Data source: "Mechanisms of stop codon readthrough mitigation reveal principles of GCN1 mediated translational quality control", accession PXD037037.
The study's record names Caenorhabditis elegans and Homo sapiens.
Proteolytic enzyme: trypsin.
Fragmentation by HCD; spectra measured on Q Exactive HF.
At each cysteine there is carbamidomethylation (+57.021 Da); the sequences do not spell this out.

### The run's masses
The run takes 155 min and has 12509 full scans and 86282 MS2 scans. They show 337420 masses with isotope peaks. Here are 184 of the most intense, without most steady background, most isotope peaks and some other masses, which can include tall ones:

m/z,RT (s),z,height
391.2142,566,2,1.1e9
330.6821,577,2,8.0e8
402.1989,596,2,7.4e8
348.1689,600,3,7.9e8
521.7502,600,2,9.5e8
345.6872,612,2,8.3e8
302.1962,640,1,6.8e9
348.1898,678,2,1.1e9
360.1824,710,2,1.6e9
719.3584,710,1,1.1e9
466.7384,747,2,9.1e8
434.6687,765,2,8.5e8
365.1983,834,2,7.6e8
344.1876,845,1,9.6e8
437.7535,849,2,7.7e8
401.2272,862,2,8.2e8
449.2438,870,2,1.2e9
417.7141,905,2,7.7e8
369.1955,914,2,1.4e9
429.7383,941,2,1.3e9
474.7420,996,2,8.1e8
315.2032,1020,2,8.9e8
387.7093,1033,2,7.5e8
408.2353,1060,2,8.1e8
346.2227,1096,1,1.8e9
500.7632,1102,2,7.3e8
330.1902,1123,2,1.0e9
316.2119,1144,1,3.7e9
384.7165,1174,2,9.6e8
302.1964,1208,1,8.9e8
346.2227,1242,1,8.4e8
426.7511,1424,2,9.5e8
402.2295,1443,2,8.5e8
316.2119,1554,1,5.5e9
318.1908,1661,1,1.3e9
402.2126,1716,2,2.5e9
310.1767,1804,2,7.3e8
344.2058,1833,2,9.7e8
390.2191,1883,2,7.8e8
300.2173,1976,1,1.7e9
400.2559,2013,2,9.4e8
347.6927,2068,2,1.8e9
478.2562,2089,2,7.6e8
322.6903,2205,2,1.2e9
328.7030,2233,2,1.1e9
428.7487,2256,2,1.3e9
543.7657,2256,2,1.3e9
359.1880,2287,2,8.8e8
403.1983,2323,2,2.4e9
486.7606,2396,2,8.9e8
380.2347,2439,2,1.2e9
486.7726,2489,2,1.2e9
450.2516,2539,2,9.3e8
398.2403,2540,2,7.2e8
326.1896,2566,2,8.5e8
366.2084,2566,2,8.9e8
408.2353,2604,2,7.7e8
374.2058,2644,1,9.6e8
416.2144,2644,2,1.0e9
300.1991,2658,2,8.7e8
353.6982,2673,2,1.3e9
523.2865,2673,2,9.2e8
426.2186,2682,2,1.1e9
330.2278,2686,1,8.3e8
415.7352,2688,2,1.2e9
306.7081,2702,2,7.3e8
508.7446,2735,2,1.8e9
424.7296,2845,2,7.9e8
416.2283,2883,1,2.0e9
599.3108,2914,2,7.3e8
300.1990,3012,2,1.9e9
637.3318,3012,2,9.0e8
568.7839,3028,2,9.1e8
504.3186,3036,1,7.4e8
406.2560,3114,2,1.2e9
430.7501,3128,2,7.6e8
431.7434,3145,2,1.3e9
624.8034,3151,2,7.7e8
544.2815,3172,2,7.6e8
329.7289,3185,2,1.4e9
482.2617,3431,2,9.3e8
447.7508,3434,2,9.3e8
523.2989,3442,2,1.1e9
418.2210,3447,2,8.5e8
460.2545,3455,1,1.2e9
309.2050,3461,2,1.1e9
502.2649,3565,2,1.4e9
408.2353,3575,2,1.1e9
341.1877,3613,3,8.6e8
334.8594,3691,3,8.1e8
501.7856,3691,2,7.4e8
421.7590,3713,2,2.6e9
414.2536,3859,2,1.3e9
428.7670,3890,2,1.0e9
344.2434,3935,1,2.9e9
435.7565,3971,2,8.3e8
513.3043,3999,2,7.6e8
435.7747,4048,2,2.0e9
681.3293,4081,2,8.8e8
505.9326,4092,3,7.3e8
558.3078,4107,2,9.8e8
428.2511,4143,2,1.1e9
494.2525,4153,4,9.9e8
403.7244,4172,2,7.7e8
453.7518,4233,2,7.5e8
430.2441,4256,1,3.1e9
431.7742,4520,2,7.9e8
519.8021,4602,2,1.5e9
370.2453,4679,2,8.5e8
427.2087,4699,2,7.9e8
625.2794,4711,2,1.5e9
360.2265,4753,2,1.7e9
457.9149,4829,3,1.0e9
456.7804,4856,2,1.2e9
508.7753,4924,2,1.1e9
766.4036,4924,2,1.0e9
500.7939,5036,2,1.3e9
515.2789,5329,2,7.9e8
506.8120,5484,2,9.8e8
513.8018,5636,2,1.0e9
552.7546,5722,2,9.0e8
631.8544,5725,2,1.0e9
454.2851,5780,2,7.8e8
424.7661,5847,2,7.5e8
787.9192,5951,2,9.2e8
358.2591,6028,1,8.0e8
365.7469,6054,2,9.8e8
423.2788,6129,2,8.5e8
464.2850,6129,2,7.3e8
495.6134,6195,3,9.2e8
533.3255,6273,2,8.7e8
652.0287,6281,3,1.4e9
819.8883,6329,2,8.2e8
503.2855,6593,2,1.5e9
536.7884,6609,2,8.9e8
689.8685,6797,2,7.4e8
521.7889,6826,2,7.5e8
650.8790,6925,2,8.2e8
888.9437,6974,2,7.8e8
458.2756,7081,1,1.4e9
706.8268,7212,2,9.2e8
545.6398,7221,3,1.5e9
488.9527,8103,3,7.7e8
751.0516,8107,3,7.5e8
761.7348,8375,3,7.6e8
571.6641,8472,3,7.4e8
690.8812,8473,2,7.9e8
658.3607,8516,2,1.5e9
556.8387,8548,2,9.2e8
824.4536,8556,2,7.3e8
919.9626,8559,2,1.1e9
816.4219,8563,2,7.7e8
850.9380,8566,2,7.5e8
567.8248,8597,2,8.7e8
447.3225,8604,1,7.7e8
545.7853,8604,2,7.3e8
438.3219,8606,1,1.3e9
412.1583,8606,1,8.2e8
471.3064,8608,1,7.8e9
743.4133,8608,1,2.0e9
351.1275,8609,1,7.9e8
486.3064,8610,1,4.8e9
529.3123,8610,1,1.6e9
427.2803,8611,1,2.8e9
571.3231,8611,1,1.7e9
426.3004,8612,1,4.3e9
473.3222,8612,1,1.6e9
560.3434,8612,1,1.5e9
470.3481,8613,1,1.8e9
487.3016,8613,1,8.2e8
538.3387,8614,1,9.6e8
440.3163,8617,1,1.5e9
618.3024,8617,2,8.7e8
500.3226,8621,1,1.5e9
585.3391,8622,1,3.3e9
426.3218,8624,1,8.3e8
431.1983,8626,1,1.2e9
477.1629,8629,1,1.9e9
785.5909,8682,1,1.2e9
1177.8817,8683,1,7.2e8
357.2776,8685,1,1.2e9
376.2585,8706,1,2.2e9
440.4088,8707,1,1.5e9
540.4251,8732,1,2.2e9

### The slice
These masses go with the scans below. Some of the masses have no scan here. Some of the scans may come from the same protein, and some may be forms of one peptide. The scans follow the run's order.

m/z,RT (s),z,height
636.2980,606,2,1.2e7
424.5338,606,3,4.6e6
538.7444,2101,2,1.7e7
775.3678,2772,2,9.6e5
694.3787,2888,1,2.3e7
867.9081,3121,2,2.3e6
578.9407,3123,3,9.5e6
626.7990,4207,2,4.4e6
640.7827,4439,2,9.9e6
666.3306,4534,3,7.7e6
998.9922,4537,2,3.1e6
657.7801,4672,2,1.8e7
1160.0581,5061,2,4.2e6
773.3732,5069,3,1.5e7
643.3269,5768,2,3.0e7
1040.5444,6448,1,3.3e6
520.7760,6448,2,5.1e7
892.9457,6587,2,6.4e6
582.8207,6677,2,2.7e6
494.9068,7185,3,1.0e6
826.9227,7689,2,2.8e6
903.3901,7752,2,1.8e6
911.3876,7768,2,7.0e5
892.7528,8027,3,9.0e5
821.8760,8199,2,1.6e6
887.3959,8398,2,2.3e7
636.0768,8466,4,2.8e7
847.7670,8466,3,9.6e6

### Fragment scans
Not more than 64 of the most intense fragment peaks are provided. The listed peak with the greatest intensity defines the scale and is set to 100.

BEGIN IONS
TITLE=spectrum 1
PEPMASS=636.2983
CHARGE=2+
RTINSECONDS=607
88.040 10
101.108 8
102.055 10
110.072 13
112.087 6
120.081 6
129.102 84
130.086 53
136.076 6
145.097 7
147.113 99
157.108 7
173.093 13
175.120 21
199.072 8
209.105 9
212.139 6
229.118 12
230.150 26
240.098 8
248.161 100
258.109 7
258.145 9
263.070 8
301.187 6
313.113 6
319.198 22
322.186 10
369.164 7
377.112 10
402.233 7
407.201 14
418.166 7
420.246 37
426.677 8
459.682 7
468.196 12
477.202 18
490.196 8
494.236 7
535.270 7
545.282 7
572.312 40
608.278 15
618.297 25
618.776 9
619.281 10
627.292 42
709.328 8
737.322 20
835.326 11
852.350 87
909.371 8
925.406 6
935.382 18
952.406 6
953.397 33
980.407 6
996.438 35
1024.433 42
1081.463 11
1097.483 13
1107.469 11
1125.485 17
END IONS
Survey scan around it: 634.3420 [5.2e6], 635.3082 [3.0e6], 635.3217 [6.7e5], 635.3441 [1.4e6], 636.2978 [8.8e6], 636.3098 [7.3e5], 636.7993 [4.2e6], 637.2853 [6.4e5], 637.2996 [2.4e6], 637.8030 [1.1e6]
Suggested sequence: RSYSNEDTATK [confident, 99%]
Peak identities:
m/z 88.040: Imm-D
m/z 101.108: Imm-K
m/z 102.055: Imm-E
m/z 112.087: Imm-R-NH3
m/z 129.102: y_1-H2O
m/z 130.086: y_1-NH3
m/z 136.076: Imm-Y
m/z 145.097: TA-CO internal
m/z 147.113: y_1
m/z 173.093: TA internal
m/z 230.150: y_2-H2O
m/z 248.161: y_2
m/z 301.187: y_3-H2O
m/z 319.198: y_3
m/z 369.164: b_6(2+)
m/z 402.233: y_4-H2O
m/z 407.201: b_3
m/z 418.166: b_7-NH3(2+)
m/z 420.246: y_4
m/z 426.677: b_7(2+)
m/z 468.196: b_8-H2O(2+)
m/z 477.202: b_8(2+)
m/z 494.236: b_4
m/z 535.270: y_5
m/z 608.278: b_5
m/z 627.292: parent-H2O(2+)
m/z 709.328: a_6
m/z 737.322: b_6
m/z 835.326: b_7-NH3
m/z 852.350: b_7
m/z 925.406: a_8
m/z 935.382: b_8-H2O
m/z 953.397: b_8
m/z 996.438: a_9
m/z 1024.433: b_9
m/z 1097.483: y_10-H2O
m/z 1107.469: b_10-H2O
m/z 1125.485: b_10

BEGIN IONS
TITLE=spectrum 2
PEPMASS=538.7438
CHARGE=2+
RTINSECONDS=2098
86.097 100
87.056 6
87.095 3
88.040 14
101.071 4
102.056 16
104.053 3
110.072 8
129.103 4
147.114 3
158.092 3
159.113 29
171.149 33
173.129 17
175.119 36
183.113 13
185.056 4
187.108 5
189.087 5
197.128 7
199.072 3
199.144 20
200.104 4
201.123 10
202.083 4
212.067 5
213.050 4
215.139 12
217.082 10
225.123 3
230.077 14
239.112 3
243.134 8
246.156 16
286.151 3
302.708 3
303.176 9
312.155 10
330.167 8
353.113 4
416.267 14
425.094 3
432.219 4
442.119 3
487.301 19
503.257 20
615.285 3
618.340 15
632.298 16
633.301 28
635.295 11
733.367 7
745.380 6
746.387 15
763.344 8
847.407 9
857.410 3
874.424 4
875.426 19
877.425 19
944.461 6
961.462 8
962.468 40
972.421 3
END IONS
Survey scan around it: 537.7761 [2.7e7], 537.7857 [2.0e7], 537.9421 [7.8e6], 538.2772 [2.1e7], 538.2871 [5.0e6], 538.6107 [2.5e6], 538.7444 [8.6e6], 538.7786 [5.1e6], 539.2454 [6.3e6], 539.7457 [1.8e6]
Suggested sequence: DNNDMALQR [confident, 99%]
Peak identities:
m/z 86.097: Imm-L/I
m/z 87.056: Imm-N
m/z 88.040: a_1
m/z 101.071: Imm-Q
m/z 104.053: Imm-M
m/z 158.092: y_1-NH3
m/z 175.119: y_1
m/z 202.083: a_2
m/z 212.067: b_2-H2O
m/z 213.050: b_2-NH3
m/z 230.077: b_2
m/z 286.151: y_2-NH3
m/z 303.176: y_2
m/z 416.267: y_3
m/z 442.119: b_4-NH3
m/z 487.301: y_4
m/z 618.340: y_5
m/z 733.367: y_6
m/z 847.407: y_7
m/z 961.462: y_8
Probable second peptide in the scan: ISEIEAQER/2 at m/z 537.78, with b_2 201.123, b_3 330.167, y_3 432.219, y_4 503.257, y_5 632.298, y_6 745.380, y_7 874.424

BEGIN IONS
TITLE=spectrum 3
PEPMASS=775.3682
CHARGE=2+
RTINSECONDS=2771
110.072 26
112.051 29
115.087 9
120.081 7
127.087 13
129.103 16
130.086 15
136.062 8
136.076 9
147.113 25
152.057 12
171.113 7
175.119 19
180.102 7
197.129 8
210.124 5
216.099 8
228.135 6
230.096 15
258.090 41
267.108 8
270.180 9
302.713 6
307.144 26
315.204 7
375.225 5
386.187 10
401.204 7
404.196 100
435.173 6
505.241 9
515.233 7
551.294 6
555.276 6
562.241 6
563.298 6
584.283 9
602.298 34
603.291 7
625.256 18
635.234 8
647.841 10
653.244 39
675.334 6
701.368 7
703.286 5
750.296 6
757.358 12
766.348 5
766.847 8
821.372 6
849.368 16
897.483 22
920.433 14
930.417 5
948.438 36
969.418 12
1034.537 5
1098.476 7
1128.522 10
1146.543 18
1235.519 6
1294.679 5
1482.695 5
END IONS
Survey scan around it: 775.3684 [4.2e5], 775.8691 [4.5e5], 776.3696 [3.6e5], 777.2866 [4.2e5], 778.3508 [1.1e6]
Suggested sequence: no reliable match

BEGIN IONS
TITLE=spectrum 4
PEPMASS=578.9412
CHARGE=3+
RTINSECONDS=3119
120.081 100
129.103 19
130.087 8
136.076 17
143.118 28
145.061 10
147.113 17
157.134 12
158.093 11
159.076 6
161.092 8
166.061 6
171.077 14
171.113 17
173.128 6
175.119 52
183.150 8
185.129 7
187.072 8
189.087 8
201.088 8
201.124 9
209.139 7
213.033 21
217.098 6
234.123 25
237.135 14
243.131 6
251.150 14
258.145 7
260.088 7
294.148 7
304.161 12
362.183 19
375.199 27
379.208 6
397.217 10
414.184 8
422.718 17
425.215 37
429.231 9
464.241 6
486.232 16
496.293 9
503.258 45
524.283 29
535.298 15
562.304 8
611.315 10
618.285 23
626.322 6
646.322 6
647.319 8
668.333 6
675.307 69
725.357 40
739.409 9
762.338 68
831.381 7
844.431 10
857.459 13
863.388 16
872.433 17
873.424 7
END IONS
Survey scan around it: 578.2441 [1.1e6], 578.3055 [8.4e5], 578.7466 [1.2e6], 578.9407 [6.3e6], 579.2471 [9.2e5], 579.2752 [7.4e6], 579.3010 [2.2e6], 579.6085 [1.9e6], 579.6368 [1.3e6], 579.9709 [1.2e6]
Suggested sequence: SSIHVSGGFTSGDQAER [confident, 99%]
Peak identities:
m/z 120.081: Imm-F
m/z 145.061: SG internal
m/z 158.093: y_1-NH3
m/z 161.092: TS-CO internal
m/z 171.077: TS-H2O internal
m/z 173.128: SI-CO internal
m/z 175.119: y_1
m/z 189.087: TS internal
m/z 201.088: AE internal
m/z 201.124: SI internal
m/z 209.139: HV-CO internal
m/z 237.135: HV internal
m/z 251.150: IH internal
m/z 260.088: SGD internal
m/z 304.161: y_2
m/z 375.199: y_3
m/z 397.217: a_4
m/z 425.215: b_4
m/z 486.232: y_4-NH3
m/z 503.258: y_4
m/z 524.283: b_5
m/z 611.315: b_6
m/z 618.285: y_5
m/z 668.333: b_7
m/z 675.307: y_6
m/z 725.357: b_8
m/z 762.338: y_7
m/z 844.431: a_9
m/z 863.388: y_8
m/z 872.433: b_9

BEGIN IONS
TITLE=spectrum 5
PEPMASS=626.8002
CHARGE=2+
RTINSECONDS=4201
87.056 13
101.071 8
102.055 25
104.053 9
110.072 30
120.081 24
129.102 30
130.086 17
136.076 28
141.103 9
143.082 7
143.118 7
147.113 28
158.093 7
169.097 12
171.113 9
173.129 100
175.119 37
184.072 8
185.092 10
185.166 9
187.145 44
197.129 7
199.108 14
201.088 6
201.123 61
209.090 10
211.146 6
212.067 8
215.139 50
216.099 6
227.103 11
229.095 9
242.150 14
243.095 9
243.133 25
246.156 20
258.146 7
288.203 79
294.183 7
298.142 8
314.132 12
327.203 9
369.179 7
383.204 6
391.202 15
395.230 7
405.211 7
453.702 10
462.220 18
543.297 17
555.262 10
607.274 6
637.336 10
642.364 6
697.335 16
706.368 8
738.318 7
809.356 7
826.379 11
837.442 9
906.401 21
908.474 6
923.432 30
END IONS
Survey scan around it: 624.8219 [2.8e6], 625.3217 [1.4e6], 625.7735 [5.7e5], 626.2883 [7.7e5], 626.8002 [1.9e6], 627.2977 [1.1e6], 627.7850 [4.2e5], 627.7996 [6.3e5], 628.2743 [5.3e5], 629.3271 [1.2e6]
Suggested sequence: SLEPEAACTFK [confident, 99%]
Peak identities:
m/z 102.055: Imm-E
m/z 120.081: Imm-F
m/z 129.102: y_1-H2O
m/z 130.086: y_1-NH3
m/z 147.113: y_1
m/z 173.129: a_2
m/z 201.123: b_2
m/z 294.183: y_2
m/z 298.142: PEA internal
m/z 369.179: PEAA internal
m/z 395.230: y_3
m/z 453.702: y_8-NH3(2+)
m/z 462.220: y_8(2+)
m/z 555.262: y_4
m/z 697.335: y_6
m/z 809.356: y_7-NH3
m/z 826.379: y_7
m/z 906.401: y_8-NH3
m/z 923.432: y_8

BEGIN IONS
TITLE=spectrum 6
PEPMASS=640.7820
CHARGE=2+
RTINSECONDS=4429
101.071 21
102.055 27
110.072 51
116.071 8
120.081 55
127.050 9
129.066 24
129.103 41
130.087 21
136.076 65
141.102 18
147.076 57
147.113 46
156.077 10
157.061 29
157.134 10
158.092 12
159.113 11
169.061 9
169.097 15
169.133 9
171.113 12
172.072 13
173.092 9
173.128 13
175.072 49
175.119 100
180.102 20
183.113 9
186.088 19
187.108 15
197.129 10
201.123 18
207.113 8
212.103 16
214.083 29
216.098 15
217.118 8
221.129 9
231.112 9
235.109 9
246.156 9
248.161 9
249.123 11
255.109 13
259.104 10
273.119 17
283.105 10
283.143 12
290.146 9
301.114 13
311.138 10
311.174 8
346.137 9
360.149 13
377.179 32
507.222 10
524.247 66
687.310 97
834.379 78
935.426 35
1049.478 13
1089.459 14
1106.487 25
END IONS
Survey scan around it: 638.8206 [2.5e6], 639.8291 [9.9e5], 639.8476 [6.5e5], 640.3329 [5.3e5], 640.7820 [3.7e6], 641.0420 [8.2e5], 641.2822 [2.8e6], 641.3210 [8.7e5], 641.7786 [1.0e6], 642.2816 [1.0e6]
Suggested sequence: SSGNTFYFSDR [confident, 99%]
Peak identities:
m/z 120.081: Imm-F
m/z 136.076: Imm-Y
m/z 147.076: a_2
m/z 157.061: b_2-H2O
m/z 158.092: y_1-NH3
m/z 172.072: GN internal
m/z 175.072: b_2
m/z 175.119: y_1
m/z 207.113: FS-CO internal
m/z 214.083: b_3-H2O
m/z 216.098: NT internal
m/z 221.129: TF-CO internal
m/z 231.112: TF-H2O internal
m/z 235.109: FS internal
m/z 249.123: TF internal
m/z 259.104: SGN internal
m/z 273.119: y_2-NH3
m/z 283.143: FY-CO internal
m/z 290.146: y_2
m/z 311.138: FY internal
m/z 346.137: b_4
m/z 360.149: y_3-NH3
m/z 377.179: y_3
m/z 507.222: y_4-NH3
m/z 524.247: y_4
m/z 687.310: y_5
m/z 834.379: y_6
m/z 935.426: y_7
m/z 1049.478: y_8
m/z 1089.459: y_9-NH3
m/z 1106.487: y_9

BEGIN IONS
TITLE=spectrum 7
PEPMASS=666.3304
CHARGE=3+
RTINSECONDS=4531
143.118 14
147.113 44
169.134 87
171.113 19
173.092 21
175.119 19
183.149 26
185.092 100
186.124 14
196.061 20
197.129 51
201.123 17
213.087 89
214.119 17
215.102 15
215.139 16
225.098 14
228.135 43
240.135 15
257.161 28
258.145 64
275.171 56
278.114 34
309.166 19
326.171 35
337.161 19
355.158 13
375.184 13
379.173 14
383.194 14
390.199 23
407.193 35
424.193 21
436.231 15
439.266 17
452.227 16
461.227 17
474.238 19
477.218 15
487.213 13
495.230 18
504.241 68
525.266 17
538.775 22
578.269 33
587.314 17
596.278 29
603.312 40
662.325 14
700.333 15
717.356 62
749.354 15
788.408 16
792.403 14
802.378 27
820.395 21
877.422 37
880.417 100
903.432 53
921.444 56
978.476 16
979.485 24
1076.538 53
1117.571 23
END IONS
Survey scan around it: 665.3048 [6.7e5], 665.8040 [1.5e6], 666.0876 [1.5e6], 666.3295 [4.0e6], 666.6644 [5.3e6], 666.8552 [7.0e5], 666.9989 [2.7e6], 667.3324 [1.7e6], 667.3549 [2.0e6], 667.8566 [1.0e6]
Suggested sequence: DPLGAAHSATPVYNVNDQK [confident, 99%]
Peak identities:
m/z 143.118: LG-CO internal
m/z 147.113: y_1
m/z 169.134: PV-CO internal
m/z 171.113: LG internal
m/z 173.092: AT internal
m/z 185.092: a_2
m/z 186.124: NV-CO internal
m/z 197.129: PV internal
m/z 213.087: b_2
m/z 214.119: NV internal
m/z 225.098: HS internal
m/z 257.161: y_2-H2O
m/z 258.145: y_2-NH3
m/z 275.171: y_2
m/z 278.114: YN internal
m/z 326.171: b_3
m/z 337.161: GAAH internal
m/z 375.184: b_8(2+)
m/z 383.194: b_4
m/z 390.199: y_3
m/z 461.227: b_10(2+)
m/z 474.238: PVYN internal
m/z 487.213: y_4-NH3
m/z 504.241: y_4
m/z 525.266: b_6
m/z 538.775: y_9(2+)
m/z 603.312: y_5
m/z 662.325: b_7
m/z 700.333: y_6-NH3
m/z 717.356: y_6
m/z 749.354: b_8
m/z 792.403: a_9
m/z 802.378: b_9-H2O
m/z 820.395: b_9
m/z 880.417: y_7
m/z 903.432: b_10-H2O
m/z 921.444: b_10
m/z 979.485: y_8
m/z 1076.538: y_9
m/z 1117.571: b_12

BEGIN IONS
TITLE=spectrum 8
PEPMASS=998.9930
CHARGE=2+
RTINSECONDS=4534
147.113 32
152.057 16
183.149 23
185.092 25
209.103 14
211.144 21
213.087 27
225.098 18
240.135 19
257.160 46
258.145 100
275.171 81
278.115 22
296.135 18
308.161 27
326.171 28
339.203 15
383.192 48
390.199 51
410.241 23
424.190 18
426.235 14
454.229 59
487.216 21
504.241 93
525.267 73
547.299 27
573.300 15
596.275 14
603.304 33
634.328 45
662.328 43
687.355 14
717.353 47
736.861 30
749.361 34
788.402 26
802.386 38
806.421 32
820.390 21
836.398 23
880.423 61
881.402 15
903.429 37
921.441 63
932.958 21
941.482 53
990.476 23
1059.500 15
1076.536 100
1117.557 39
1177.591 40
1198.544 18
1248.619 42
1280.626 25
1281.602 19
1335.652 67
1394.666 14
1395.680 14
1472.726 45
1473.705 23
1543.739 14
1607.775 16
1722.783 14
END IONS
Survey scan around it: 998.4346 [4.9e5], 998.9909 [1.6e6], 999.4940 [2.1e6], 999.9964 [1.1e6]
The same neutral mass as scan 7, in a different charge state and at about the same time. The peaks in common include that scan's y_1, y_2, y_3, y_4, y_5, y_6, y_7 and y_9.
Suggested sequence: DPLGAAHSATPVYNVNDQK [confident, 99%]
Peak identities:
m/z 147.113: y_1
m/z 183.149: PL-CO internal
m/z 185.092: a_2
m/z 209.103: AH internal
m/z 211.144: PL internal
m/z 213.087: b_2
m/z 225.098: HS internal
m/z 257.160: y_2-H2O
m/z 258.145: y_2-NH3
m/z 275.171: y_2
m/z 278.115: YN internal
m/z 296.135: AHS internal
m/z 308.161: b_3-H2O
m/z 326.171: b_3
m/z 339.203: PLGA internal
m/z 383.192: b_4
m/z 390.199: y_3
m/z 410.241: PLGAA internal
m/z 426.235: a_5
m/z 454.229: b_5
m/z 487.216: y_4-NH3
m/z 504.241: y_4
m/z 525.267: b_6
m/z 547.299: PLGAAH internal
m/z 573.300: PVYNV internal
m/z 603.304: y_5
m/z 634.328: a_7
m/z 662.328: b_7
m/z 717.353: y_6
m/z 736.861: y_13(2+)
m/z 749.361: b_8
m/z 802.386: b_9-H2O
m/z 820.390: b_9
m/z 836.398: y_16(2+)
m/z 880.423: y_7
m/z 903.429: b_10-H2O
m/z 921.441: b_10
m/z 932.958: y_18-NH3(2+)
m/z 941.482: y_18(2+)
m/z 990.476: parent-NH3(2+)
m/z 1059.500: y_9-NH3
m/z 1076.536: y_9
m/z 1117.557: b_12
m/z 1177.591: y_10
m/z 1248.619: y_11
m/z 1280.626: b_13
m/z 1335.652: y_12
m/z 1394.666: b_14
m/z 1395.680: b_14 13C
m/z 1472.726: y_13
m/z 1543.739: y_14
m/z 1607.775: b_16
m/z 1722.783: b_17

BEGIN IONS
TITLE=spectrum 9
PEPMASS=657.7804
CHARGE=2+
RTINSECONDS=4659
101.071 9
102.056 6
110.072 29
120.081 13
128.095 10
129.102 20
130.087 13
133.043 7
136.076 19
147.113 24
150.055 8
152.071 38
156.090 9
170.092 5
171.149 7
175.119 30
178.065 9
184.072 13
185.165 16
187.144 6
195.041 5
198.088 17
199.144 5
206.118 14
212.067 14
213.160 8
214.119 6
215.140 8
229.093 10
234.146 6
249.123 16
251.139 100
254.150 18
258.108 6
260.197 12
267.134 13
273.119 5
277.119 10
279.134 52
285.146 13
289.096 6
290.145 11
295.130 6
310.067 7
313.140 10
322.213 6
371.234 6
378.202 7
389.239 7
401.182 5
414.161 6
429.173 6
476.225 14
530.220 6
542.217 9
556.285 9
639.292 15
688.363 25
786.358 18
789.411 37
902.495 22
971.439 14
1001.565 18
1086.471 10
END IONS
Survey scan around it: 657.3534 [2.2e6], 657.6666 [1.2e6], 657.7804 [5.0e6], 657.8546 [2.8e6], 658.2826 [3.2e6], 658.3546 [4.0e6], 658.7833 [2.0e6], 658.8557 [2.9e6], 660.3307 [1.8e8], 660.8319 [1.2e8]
Suggested sequence: NNDGQFYWDR [confident, 99%]
Peak identities:
m/z 101.071: Imm-Q
m/z 120.081: Imm-F
m/z 136.076: Imm-Y
m/z 175.119: y_1
m/z 212.067: b_2-NH3
m/z 229.093: b_2
m/z 273.119: y_2-NH3
m/z 290.145: y_2
m/z 476.225: y_3
m/z 639.292: y_4
m/z 786.358: y_5
m/z 971.439: y_7
m/z 1086.471: y_8

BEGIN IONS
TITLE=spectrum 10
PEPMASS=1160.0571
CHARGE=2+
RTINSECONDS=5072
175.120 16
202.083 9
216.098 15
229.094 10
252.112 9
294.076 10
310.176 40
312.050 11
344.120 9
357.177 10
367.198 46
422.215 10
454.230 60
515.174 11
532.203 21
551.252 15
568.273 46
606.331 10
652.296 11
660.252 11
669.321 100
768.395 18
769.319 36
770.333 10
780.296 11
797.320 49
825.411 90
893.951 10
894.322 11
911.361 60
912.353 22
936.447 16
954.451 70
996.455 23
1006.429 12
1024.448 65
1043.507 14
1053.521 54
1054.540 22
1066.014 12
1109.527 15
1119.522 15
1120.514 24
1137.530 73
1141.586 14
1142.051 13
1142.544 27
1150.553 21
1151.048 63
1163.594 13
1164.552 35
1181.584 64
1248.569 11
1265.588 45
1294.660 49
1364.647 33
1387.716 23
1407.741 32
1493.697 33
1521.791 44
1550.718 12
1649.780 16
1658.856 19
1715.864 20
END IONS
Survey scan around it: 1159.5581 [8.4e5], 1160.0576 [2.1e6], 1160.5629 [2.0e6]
Suggested sequence: TSNNDAGHNLIQVEGVTNSGYK via the M+1 peak [confident, 99%]
Peak identities:
m/z 202.083: SN internal
m/z 216.098: TN internal
m/z 229.094: NN internal
m/z 252.112: HN internal
m/z 310.176: y_2
m/z 344.120: NND internal
m/z 357.177: QVE internal
m/z 367.198: y_3
m/z 422.215: GHNL internal
m/z 454.230: y_4
m/z 515.174: b_5-NH3
m/z 532.203: b_5
m/z 551.252: y_5-NH3
m/z 568.273: y_5
m/z 652.296: y_6-NH3
m/z 660.252: b_7
m/z 669.321: y_6
m/z 768.395: y_7
m/z 769.319: a_8
m/z 780.296: b_8-NH3
m/z 797.320: b_8
m/z 825.411: y_8
m/z 893.951: y_17(2+)
m/z 894.322: b_9-NH3
m/z 911.361: b_9
m/z 936.447: y_9-H2O
m/z 954.451: y_9
m/z 996.455: b_20-NH3(2+)
m/z 1006.429: b_10-H2O
m/z 1024.448: b_10
m/z 1053.521: y_10
m/z 1109.527: a_11
m/z 1119.522: b_11-H2O
m/z 1120.514: b_11-NH3
m/z 1137.530: b_11
m/z 1150.553: parent-H2O(2+)
m/z 1151.048: parent-NH3(2+)
m/z 1164.552: y_11-NH3
m/z 1181.584: y_11
m/z 1248.569: b_12-NH3
m/z 1265.588: b_12
m/z 1294.660: y_12
m/z 1364.647: b_13
m/z 1407.741: y_13
m/z 1493.697: b_14
m/z 1521.791: y_14
m/z 1550.718: b_15
m/z 1649.780: b_16
m/z 1658.856: y_15
m/z 1715.864: y_16

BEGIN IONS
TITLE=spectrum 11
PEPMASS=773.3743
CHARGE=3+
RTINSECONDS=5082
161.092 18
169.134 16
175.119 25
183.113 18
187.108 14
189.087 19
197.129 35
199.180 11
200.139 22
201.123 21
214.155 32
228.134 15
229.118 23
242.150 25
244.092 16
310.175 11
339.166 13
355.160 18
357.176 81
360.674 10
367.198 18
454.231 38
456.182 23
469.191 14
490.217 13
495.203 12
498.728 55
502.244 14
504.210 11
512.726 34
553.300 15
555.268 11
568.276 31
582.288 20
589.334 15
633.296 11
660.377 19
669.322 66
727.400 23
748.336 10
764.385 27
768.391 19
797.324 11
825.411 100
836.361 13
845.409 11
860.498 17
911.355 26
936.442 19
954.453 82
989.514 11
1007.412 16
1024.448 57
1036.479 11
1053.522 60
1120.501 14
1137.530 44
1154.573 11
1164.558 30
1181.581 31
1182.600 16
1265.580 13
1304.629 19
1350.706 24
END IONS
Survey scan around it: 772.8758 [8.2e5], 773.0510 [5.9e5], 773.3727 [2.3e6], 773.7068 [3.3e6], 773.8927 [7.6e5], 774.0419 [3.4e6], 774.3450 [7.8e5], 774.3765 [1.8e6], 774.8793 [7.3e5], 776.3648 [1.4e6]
Suggested sequence: TSNNDAGHNLIQVEGVTNSGYK [confident, 99%]
Peak identities:
m/z 161.092: a_2
m/z 183.113: VT-H2O internal
m/z 189.087: b_2
m/z 200.139: NL-CO internal
m/z 201.123: VT internal
m/z 214.155: IQ-CO internal
m/z 228.134: NL internal
m/z 229.118: VE internal
m/z 242.150: IQ internal
m/z 244.092: DAG internal
m/z 310.175: y_2
m/z 339.166: QVE-H2O internal
m/z 357.176: QVE internal
m/z 367.198: y_3
m/z 454.231: y_4
m/z 456.182: b_9(2+)
m/z 504.210: b_10-NH3(2+)
m/z 512.726: b_10(2+)
m/z 568.276: y_5
m/z 582.288: y_11-H2O(2+)
m/z 633.296: b_12(2+)
m/z 669.322: y_6
m/z 768.391: y_7
m/z 797.324: b_8
m/z 825.411: y_8
m/z 911.355: b_9
m/z 936.442: y_9-H2O
m/z 954.453: y_9
m/z 1007.412: b_10-NH3
m/z 1024.448: b_10
m/z 1036.479: y_10-NH3
m/z 1053.522: y_10
m/z 1120.501: b_11-NH3
m/z 1137.530: b_11
m/z 1164.558: y_11-NH3
m/z 1181.581: y_11
m/z 1265.580: b_12

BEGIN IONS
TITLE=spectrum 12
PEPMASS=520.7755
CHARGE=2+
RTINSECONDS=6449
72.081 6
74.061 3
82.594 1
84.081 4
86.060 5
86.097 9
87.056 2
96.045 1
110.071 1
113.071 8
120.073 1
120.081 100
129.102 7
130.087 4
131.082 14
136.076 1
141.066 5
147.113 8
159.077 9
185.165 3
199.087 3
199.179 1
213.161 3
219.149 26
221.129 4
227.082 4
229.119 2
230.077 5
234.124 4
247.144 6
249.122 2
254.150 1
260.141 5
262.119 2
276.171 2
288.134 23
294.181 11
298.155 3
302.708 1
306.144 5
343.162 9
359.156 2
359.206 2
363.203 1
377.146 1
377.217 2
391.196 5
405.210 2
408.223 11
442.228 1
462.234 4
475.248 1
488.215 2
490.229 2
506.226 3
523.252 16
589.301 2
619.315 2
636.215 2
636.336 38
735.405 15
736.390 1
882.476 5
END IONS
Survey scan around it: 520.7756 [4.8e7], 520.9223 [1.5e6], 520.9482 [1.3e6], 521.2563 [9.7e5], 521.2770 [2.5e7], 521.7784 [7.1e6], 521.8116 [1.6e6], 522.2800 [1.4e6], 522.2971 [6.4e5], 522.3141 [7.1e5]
Suggested sequence: GTFVLDNFK [confident, 99%]
Peak identities:
m/z 72.081: Imm-V
m/z 74.061: Imm-T
m/z 84.081: Imm-K-NH3
m/z 86.097: Imm-L/I
m/z 87.056: Imm-N
m/z 120.081: Imm-F
m/z 129.102: y_1-H2O
m/z 130.087: y_1-NH3
m/z 131.082: a_2
m/z 141.066: b_2-H2O
m/z 147.113: y_1
m/z 159.077: b_2
m/z 185.165: VL-CO internal
m/z 213.161: VL internal
m/z 219.149: FV-CO internal
m/z 221.129: TF-CO internal
m/z 229.119: LD internal
m/z 230.077: DN internal
m/z 234.124: NF-CO internal
m/z 247.144: FV internal
m/z 249.122: TF internal
m/z 262.119: NF internal
m/z 276.171: y_2-H2O
m/z 288.134: b_3-H2O
m/z 294.181: y_2
m/z 306.144: b_3
m/z 343.162: LDN internal
m/z 377.146: DNF internal
m/z 377.217: a_4
m/z 391.196: y_3-NH3
m/z 405.210: b_4
m/z 408.223: y_3
m/z 442.228: VLDN internal
m/z 490.229: LDNF internal
m/z 506.226: y_4-NH3
m/z 523.252: y_4
m/z 619.315: y_5-NH3
m/z 636.336: y_5
m/z 735.405: y_6
m/z 882.476: y_7

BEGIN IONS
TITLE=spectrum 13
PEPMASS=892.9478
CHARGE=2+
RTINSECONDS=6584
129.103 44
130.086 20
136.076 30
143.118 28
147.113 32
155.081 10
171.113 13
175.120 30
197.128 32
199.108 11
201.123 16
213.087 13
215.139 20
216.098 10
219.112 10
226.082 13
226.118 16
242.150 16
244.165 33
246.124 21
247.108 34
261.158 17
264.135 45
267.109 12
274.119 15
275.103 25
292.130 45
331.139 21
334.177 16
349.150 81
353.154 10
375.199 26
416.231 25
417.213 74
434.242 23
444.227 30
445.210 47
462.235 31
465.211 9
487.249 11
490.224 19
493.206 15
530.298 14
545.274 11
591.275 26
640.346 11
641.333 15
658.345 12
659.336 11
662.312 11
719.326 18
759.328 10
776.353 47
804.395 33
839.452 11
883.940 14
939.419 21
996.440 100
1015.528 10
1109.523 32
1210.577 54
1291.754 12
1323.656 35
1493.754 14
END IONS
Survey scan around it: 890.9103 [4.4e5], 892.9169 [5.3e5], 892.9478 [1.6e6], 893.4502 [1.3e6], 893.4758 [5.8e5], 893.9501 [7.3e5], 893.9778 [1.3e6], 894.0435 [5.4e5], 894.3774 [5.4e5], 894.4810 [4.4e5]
Suggested sequence: QYGIITIGYGGATDNNK [confident, 99%]
Peak identities:
m/z 129.103: y_1-H2O
m/z 130.086: y_1-NH3
m/z 136.076: Imm-Y
m/z 143.118: GI-CO internal
m/z 147.113: y_1
m/z 171.113: GI internal
m/z 197.128: IT-H2O internal
m/z 215.139: IT internal
m/z 261.158: y_2
m/z 264.135: a_2
m/z 274.119: b_2-H2O
m/z 275.103: b_2-NH3
m/z 292.130: b_2
m/z 331.139: b_3-H2O
m/z 334.177: YGI internal
m/z 349.150: b_3
m/z 375.199: y_3
m/z 434.242: a_4
m/z 444.227: b_4-H2O
m/z 445.210: b_4-NH3
m/z 462.235: b_4
m/z 490.224: y_4
m/z 591.275: y_5
m/z 659.336: b_6-NH3
m/z 662.312: y_6
m/z 719.326: y_7
m/z 759.328: y_8-NH3
m/z 776.353: y_8
m/z 883.940: parent-H2O(2+)
m/z 939.419: y_9
m/z 996.440: y_10
m/z 1109.523: y_11
m/z 1210.577: y_12
m/z 1323.656: y_13
m/z 1493.754: y_15

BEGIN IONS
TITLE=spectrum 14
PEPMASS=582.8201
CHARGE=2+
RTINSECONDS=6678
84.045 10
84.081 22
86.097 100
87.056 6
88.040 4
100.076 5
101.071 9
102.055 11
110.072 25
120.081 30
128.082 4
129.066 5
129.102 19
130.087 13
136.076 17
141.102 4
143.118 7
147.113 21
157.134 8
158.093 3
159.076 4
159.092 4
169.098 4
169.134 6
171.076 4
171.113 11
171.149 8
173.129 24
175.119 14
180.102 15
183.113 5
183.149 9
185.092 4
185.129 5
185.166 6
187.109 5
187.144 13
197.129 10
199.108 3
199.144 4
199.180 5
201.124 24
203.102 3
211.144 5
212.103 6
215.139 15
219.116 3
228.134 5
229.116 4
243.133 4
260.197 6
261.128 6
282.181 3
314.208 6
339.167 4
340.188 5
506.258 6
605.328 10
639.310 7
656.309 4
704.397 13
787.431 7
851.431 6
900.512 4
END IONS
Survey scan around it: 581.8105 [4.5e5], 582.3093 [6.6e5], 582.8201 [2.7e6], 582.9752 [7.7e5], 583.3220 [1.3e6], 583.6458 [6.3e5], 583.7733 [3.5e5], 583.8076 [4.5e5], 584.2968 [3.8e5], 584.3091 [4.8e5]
Suggested sequence: SLLM[Oxidation]VVETTR [confident, 99%]
Peak identities:
m/z 84.045: Imm-E-H2O
m/z 86.097: Imm-L/I
m/z 102.055: Imm-E
m/z 158.093: y_1-NH3
m/z 173.129: a_2
m/z 175.119: y_1
m/z 183.113: b_2-H2O
m/z 201.124: b_2
m/z 314.208: b_3
m/z 506.258: y_4
m/z 605.328: y_5
m/z 704.397: y_6
m/z 787.431: y_7-CH4SO
m/z 851.431: y_7
m/z 900.512: y_8-CH4SO

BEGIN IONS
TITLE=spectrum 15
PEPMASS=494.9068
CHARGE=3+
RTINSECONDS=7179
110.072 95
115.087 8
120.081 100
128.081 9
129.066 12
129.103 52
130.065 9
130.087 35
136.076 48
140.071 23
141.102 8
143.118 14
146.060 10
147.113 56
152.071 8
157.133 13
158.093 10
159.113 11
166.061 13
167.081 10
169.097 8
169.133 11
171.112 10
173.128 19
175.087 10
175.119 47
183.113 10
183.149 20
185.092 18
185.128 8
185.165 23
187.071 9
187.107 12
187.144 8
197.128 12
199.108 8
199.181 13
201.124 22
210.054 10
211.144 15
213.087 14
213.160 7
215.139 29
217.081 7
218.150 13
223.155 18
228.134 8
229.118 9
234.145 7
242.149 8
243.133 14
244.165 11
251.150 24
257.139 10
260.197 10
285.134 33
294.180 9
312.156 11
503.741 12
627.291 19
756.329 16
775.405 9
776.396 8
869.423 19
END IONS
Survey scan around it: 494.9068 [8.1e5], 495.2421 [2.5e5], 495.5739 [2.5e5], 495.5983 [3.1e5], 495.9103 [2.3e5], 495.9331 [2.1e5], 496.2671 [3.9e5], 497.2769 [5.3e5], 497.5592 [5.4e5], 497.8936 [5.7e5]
Suggested sequence: ETVFHLESYW[Oxidation]R [likely, 70%]; alternatively none of these [unlikely, 30%]
Peak identities:
m/z 110.072: Imm-H
m/z 120.081: Imm-F
m/z 136.076: Imm-Y
m/z 158.093: y_1-NH3
m/z 175.119: y_1
m/z 213.087: b_2-H2O
m/z 312.156: b_3-H2O
m/z 503.741: y_7(2+)
m/z 627.291: y_4
m/z 756.329: y_5
m/z 869.423: y_6

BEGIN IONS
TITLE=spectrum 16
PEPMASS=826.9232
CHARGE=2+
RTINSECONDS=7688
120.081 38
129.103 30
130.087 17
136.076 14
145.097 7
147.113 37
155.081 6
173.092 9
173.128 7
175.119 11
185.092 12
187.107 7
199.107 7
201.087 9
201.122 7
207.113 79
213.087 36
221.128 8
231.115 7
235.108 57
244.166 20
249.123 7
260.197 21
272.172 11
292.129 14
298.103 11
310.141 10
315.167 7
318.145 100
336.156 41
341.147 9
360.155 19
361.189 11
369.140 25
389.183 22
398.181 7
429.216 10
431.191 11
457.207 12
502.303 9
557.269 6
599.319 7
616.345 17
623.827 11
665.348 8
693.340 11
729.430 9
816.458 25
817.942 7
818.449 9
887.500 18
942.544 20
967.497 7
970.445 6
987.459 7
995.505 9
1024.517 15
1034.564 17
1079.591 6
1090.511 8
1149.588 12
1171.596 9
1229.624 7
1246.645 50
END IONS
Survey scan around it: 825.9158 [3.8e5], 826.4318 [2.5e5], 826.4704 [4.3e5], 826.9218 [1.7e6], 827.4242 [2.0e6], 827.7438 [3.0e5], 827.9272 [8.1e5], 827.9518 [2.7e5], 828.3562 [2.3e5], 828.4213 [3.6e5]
Suggested sequence: SFTAPDFASLNNQIK [confident, 99%]
Peak identities:
m/z 120.081: Imm-F
m/z 129.103: y_1-H2O
m/z 130.087: y_1-NH3
m/z 145.097: TA-CO internal
m/z 147.113: y_1
m/z 155.081: TA-H2O internal
m/z 173.092: TA internal
m/z 173.128: SL-CO internal
m/z 185.092: PD-CO internal
m/z 201.122: SL internal
m/z 207.113: a_2
m/z 213.087: PD internal
m/z 221.128: FT-CO internal
m/z 231.115: FT-H2O internal
m/z 235.108: b_2
m/z 249.123: FT internal
m/z 260.197: y_2
m/z 315.167: SLN internal
m/z 318.145: b_3-H2O
m/z 336.156: b_3
m/z 360.155: PDF internal
m/z 389.183: b_4-H2O
m/z 431.191: APDF internal
m/z 502.303: y_4
m/z 599.319: y_5-NH3
m/z 616.345: y_5
m/z 623.827: y_11(2+)
m/z 729.430: y_6
m/z 816.458: y_7
m/z 887.500: y_8
m/z 1034.564: y_9
m/z 1149.588: y_10
m/z 1229.624: y_11-NH3
m/z 1246.645: y_11

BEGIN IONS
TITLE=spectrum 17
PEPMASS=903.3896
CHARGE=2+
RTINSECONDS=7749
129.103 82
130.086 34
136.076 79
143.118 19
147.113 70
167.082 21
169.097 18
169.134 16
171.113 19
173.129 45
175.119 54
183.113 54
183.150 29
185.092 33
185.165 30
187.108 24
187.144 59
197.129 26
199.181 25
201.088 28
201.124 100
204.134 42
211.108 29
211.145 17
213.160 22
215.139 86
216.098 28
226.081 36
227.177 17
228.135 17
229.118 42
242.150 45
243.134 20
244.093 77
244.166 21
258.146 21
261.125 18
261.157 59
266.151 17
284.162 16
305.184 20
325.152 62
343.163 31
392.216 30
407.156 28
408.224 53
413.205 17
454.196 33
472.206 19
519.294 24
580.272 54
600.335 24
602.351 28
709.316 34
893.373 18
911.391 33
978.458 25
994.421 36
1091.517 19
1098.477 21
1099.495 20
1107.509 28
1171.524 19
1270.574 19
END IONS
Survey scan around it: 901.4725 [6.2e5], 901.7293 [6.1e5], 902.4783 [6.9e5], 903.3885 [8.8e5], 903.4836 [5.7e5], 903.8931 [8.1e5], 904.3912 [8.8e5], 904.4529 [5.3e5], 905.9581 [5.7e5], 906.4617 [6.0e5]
Suggested sequence: EVNEYLM[Dioxidation]WEGDFGGK [probable, 90%]
Peak identities:
m/z 129.103: y_1-H2O
m/z 130.086: y_1-NH3
m/z 136.076: Imm-Y
m/z 147.113: y_1
m/z 187.108: y_2-NH3
m/z 201.124: a_2
m/z 204.134: y_2
m/z 211.108: b_2-H2O
m/z 229.118: b_2
m/z 261.157: y_3
m/z 325.152: b_3-H2O
m/z 343.163: b_3
m/z 407.156: NEY internal
m/z 408.224: y_4
m/z 454.196: b_4-H2O
m/z 472.206: b_4
m/z 580.272: y_6
m/z 709.316: y_7
m/z 893.373: b_7-H2O
m/z 911.391: b_7
m/z 1171.524: y_10

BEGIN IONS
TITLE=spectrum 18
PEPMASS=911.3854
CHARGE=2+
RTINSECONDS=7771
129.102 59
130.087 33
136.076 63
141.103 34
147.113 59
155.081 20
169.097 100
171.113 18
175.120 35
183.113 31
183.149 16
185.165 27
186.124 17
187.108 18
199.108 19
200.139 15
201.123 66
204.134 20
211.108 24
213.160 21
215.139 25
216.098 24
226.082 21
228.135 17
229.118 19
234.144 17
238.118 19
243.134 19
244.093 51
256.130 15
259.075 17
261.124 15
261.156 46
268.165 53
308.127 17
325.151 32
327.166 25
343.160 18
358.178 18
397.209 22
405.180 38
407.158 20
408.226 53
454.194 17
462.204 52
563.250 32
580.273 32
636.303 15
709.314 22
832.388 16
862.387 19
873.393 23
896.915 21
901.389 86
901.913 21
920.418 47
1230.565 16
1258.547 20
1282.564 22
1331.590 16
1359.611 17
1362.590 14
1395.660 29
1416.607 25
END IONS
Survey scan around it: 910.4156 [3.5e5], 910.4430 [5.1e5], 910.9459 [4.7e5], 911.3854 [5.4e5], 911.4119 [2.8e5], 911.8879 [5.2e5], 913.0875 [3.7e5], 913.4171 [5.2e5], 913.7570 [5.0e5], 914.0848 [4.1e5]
Against scan 17, the neutral mass is about 15.99 Da heavier. Recurring here: scan 17's b_2, b_3, y_1, y_2, y_3, y_4, y_6 and y_7.
Suggested sequence: EVNEYLM[Oxidation]W[Dioxidation]EGDFGGK [probable, 85%]; alternatively none of these [unlikely, 15%]
Peak identities:
m/z 129.102: y_1-H2O
m/z 130.087: y_1-NH3
m/z 136.076: Imm-Y
m/z 147.113: y_1
m/z 186.124: y_2-H2O
m/z 187.108: y_2-NH3
m/z 201.123: a_2
m/z 204.134: y_2
m/z 211.108: b_2-H2O
m/z 229.118: b_2
m/z 261.156: y_3
m/z 325.151: b_3-H2O
m/z 343.160: b_3
m/z 407.158: NEY internal
m/z 408.226: y_4
m/z 454.194: b_4-H2O
m/z 563.250: y_6-NH3
m/z 580.273: y_6
m/z 709.314: y_7

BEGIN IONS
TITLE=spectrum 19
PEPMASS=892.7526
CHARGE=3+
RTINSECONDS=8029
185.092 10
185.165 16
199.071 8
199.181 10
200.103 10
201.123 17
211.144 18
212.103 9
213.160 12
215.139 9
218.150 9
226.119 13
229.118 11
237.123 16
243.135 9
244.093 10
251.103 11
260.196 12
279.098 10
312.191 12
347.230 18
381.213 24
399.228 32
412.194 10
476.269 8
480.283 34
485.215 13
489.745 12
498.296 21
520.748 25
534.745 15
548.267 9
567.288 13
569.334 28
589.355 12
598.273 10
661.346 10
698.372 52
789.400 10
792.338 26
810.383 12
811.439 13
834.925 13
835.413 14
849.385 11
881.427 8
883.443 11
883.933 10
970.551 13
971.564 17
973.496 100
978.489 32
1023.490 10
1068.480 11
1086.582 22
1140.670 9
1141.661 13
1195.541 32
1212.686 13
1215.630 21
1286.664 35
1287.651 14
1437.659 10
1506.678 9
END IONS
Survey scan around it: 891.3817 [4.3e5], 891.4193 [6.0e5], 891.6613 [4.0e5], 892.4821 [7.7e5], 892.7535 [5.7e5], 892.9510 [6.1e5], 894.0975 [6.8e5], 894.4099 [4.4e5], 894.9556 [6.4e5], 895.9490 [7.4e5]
Suggested sequence: YDADHRPNVIGDDDLPAGWWYAK via the M+2 peak [probable, 90%]
Peak identities:
m/z 201.123: y_2-NH3
m/z 218.150: y_2
m/z 226.119: PAG internal
m/z 251.103: a_2
m/z 279.098: b_2
m/z 381.213: y_3
m/z 412.194: PAGW internal
m/z 485.215: b_8(2+)
m/z 489.745: y_8(2+)
m/z 534.745: b_9(2+)
m/z 567.288: y_4
m/z 598.273: PAGWW internal
m/z 792.338: b_14(2+)
m/z 810.383: y_6
m/z 881.427: y_7
m/z 978.489: y_8
m/z 1068.480: b_9

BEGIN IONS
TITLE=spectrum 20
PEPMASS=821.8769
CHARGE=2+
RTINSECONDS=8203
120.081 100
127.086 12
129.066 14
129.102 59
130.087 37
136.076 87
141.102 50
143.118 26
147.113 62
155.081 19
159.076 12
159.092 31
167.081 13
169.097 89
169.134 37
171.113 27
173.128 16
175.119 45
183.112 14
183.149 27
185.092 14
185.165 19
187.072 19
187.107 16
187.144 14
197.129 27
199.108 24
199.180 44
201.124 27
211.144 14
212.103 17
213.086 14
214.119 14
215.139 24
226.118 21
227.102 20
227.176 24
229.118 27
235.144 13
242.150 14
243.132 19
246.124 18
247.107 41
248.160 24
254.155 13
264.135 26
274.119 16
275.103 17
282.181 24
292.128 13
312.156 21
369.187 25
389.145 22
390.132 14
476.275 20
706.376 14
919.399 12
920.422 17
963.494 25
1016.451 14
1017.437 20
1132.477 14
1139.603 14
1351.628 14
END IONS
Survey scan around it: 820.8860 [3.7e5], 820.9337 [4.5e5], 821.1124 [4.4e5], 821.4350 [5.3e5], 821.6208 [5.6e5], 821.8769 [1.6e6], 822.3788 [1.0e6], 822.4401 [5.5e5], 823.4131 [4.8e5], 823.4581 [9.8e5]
Suggested sequence: QYDSWDAAMVDLTK [probable, 90%]
Peak identities:
m/z 129.102: y_1-H2O
m/z 130.087: y_1-NH3
m/z 136.076: Imm-Y
m/z 147.113: y_1
m/z 159.092: Imm-W
m/z 248.160: y_2
m/z 264.135: a_2
m/z 274.119: b_2-H2O
m/z 275.103: b_2-NH3
m/z 292.128: b_2
m/z 389.145: b_3-H2O
m/z 390.132: b_3-NH3
m/z 476.275: y_4
m/z 706.376: y_6
m/z 963.494: y_9
m/z 1351.628: y_12

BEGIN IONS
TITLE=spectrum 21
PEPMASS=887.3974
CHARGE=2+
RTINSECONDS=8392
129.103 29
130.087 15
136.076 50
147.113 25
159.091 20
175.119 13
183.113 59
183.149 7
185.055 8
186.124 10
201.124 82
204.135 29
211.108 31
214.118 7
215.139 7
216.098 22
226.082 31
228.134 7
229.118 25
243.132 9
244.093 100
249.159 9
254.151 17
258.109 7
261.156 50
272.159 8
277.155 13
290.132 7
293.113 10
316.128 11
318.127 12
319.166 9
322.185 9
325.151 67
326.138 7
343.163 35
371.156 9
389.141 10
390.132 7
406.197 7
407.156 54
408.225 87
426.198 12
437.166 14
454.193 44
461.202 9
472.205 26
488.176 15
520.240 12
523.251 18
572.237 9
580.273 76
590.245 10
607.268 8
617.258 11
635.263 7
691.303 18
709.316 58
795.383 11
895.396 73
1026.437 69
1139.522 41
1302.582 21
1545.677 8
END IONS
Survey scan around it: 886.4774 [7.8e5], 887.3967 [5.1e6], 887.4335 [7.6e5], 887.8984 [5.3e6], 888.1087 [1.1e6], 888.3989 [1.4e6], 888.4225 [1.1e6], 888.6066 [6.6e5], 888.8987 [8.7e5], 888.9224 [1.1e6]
Relative to scan 17, this peptide measures about 31.98 Da lighter. The peaks in common include scan 17's b_3, b_4, y_1, y_2, y_3, y_4, y_6 and y_7. Moved by the same mass: that scan's y_10 to 1139.522.
Suggested sequence: EVNEYLMWEGDFGGK [confident, 99%]
Peak identities:
m/z 129.103: y_1-H2O
m/z 130.087: y_1-NH3
m/z 136.076: Imm-Y
m/z 147.113: y_1
m/z 159.091: Imm-W
m/z 186.124: y_2-H2O
m/z 201.124: a_2
m/z 204.135: y_2
m/z 211.108: b_2-H2O
m/z 214.118: VN internal
m/z 216.098: NE-CO internal
m/z 226.082: NE-H2O internal
m/z 229.118: b_2
m/z 244.093: NE internal
m/z 249.159: YL-CO internal
m/z 261.156: y_3
m/z 277.155: YL internal
m/z 290.132: MW-CO internal
m/z 293.113: EY internal
m/z 316.128: WE internal
m/z 318.127: MW internal
m/z 325.151: b_3-H2O
m/z 326.138: b_3-NH3
m/z 343.163: b_3
m/z 406.197: EYL internal
m/z 407.156: NEY internal
m/z 408.225: y_4
m/z 454.193: b_4-H2O
m/z 472.205: b_4
m/z 488.176: WEGD internal
m/z 520.240: NEYL internal
m/z 523.251: y_5
m/z 580.273: y_6
m/z 617.258: b_5-H2O
m/z 635.263: b_5
m/z 691.303: y_7-H2O
m/z 709.316: y_7
m/z 895.396: y_8
m/z 1026.437: y_9
m/z 1139.522: y_10
m/z 1302.582: y_11
m/z 1545.677: y_13

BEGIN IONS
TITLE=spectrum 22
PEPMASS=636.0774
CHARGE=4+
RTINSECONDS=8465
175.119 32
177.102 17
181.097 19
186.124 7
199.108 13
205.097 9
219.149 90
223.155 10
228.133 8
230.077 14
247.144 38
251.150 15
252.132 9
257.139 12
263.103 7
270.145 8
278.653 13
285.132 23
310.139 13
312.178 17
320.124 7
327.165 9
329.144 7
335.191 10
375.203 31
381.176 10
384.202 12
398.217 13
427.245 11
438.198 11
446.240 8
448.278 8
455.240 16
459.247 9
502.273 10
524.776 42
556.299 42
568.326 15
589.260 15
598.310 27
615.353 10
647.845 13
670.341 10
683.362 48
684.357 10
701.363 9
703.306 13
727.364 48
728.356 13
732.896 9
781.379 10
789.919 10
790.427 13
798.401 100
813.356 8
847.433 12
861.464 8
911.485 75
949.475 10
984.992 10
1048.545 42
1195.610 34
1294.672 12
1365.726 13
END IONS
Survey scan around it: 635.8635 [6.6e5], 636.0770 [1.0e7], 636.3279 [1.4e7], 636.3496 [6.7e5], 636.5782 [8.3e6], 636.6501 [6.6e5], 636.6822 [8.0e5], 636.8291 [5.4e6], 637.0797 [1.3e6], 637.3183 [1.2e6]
Suggested sequence: FVQPTAGFDNVAVFHLAGNPFHR [confident, 99%]
Peak identities:
m/z 175.119: y_1
m/z 177.102: GF-CO internal
m/z 181.097: PT-H2O internal
m/z 199.108: PT internal
m/z 205.097: GF internal
m/z 219.149: a_2
m/z 223.155: HL-CO internal
m/z 228.133: VQ internal
m/z 230.077: DN internal
m/z 247.144: b_2
m/z 251.150: HL internal
m/z 252.132: PTA-H2O internal
m/z 263.103: FD internal
m/z 270.145: PTA internal
m/z 278.653: y_4(2+)
m/z 312.178: y_2
m/z 320.124: GFD internal
m/z 327.165: y_5-NH3(2+)
m/z 329.144: DNV internal
m/z 375.203: b_3
m/z 384.202: VFH internal
m/z 398.217: FHL internal
m/z 455.240: AVFH internal
m/z 459.247: y_3
m/z 524.776: y_9(2+)
m/z 556.299: y_4
m/z 589.260: PTAGFD internal
m/z 598.310: y_10(2+)
m/z 647.845: y_11(2+)
m/z 670.341: y_5
m/z 683.362: y_12(2+)
m/z 701.363: b_7
m/z 727.364: y_6
m/z 732.896: y_13(2+)
m/z 781.379: y_7-NH3
m/z 789.919: y_14(2+)
m/z 790.427: y_14(2+) 13C
m/z 798.401: y_7
m/z 847.433: y_15(2+)
m/z 911.485: y_8
m/z 949.475: y_17(2+)
m/z 984.992: y_18(2+)
m/z 1048.545: y_9
m/z 1195.610: y_10
m/z 1294.672: y_11
m/z 1365.726: y_12

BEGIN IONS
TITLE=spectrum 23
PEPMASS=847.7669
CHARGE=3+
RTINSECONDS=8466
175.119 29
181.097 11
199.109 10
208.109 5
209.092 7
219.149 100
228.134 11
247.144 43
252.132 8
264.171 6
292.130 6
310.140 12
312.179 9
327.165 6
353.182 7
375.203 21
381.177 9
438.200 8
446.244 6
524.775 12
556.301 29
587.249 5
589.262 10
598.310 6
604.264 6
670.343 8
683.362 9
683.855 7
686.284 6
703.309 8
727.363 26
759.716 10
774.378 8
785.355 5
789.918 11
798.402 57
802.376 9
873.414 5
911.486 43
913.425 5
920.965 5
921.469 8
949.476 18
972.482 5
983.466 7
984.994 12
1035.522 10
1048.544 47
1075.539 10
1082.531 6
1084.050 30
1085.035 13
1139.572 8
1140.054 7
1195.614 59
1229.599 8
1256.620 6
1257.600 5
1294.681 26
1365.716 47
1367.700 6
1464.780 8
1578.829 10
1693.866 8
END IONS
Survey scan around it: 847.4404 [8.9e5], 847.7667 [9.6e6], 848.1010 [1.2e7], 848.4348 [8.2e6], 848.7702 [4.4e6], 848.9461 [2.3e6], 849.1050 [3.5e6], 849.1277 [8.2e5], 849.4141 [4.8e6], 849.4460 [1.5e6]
Same neutral mass as scan 22, in a different charge state and at about the same time. The peaks in common include scan 22's y_10, y_10(2+), y_11, y_12, y_12(2+), y_14(2+), y_17(2+) and y_18(2+).
Suggested sequence: FVQPTAGFDNVAVFHLAGNPFHR [confident, 99%]
Peak identities:
m/z 175.119: y_1
m/z 181.097: PT-H2O internal
m/z 199.109: PT internal
m/z 219.149: a_2
m/z 228.134: VQ internal
m/z 247.144: b_2
m/z 312.179: y_2
m/z 327.165: y_5-NH3(2+)
m/z 375.203: b_3
m/z 524.775: y_9(2+)
m/z 556.301: y_4
m/z 589.262: PTAGFD internal
m/z 598.310: y_10(2+)
m/z 670.343: y_5
m/z 683.362: y_12(2+)
m/z 727.363: y_6
m/z 789.918: y_14(2+)
m/z 798.402: y_7
m/z 911.486: y_8
m/z 920.965: y_16(2+)
m/z 921.469: y_16(2+) 13C
m/z 949.476: y_17(2+)
m/z 984.994: y_18(2+)
m/z 1035.522: y_19(2+)
m/z 1048.544: y_9
m/z 1075.539: y_20-NH3(2+)
m/z 1084.050: y_20(2+)
m/z 1139.572: y_21-NH3(2+)
m/z 1195.614: y_10
m/z 1229.599: b_12-H2O
m/z 1294.681: y_11
m/z 1365.716: y_12
m/z 1464.780: y_13
m/z 1578.829: y_14
m/z 1693.866: y_15

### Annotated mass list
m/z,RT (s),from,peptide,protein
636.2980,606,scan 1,RSYSNEDTATK,eef-1G
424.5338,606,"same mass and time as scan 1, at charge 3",RSYSNEDTATK,eef-1G
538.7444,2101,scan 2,DNNDMALQR,irg-7
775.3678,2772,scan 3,unassigned,-
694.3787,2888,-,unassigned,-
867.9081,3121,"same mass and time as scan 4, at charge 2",SSIHVSGGFTSGDQAER,irg-7
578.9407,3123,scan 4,SSIHVSGGFTSGDQAER,irg-7
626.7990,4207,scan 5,SLEPEAACTFK,irg-7
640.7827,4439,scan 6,SSGNTFYFSDR,irg-7
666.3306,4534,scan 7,DPLGAAHSATPVYNVNDQK,irg-7
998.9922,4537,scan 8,DPLGAAHSATPVYNVNDQK,irg-7
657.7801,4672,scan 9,NNDGQFYWDR,irg-7
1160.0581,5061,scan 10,TSNNDAGHNLIQVEGVTNSGYK via the M+1 peak,irg-7
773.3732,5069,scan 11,TSNNDAGHNLIQVEGVTNSGYK,irg-7
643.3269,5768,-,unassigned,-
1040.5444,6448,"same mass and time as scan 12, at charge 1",GTFVLDNFK,eef-1G
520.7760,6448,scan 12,GTFVLDNFK,eef-1G
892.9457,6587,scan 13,QYGIITIGYGGATDNNK,irg-7
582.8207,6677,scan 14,SLLM[Oxidation]VVETTR,irg-7
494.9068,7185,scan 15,ETVFHLESYW[Oxidation]R (uncertain),"irg-7, if the peptide is right"
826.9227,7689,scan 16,SFTAPDFASLNNQIK,irg-7
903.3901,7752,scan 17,EVNEYLM[Dioxidation]WEGDFGGK,eef-1G
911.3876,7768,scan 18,EVNEYLM[Oxidation]W[Dioxidation]EGDFGGK,eef-1G
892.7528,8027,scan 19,YDADHRPNVIGDDDLPAGWWYAK via the M+2 peak,irg-7
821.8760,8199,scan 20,QYDSWDAAMVDLTK,irg-7
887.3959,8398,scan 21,EVNEYLMWEGDFGGK,eef-1G
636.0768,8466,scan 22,FVQPTAGFDNVAVFHLAGNPFHR,irg-7
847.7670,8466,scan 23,FVQPTAGFDNVAVFHLAGNPFHR,irg-7

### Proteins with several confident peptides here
- Scans 1, 12, 17, 18 and 21: 3 peptides of Probable elongation factor 1-gamma (eef-1G, P54412). These scans cover residues 249-268 and 375-389 of its 398 residues.
- Scans 2, 4, 5, 6, 7, 8, 9, 10, 11, 13, 14, 16, 19, 20, 22 and 23: 13 peptides of Protein irg-7 (irg-7, A0A131MBU3). These scans cover residues 210-226, 294-315, 477-490, 583-593, 691-701, 817-825, 1247-1256, 1317-1339, 1551-1560, 1786-1804, 1865-1887, 2156-2172 and 2183-2197 of its 2217 residues. Scan 15 may belong here too.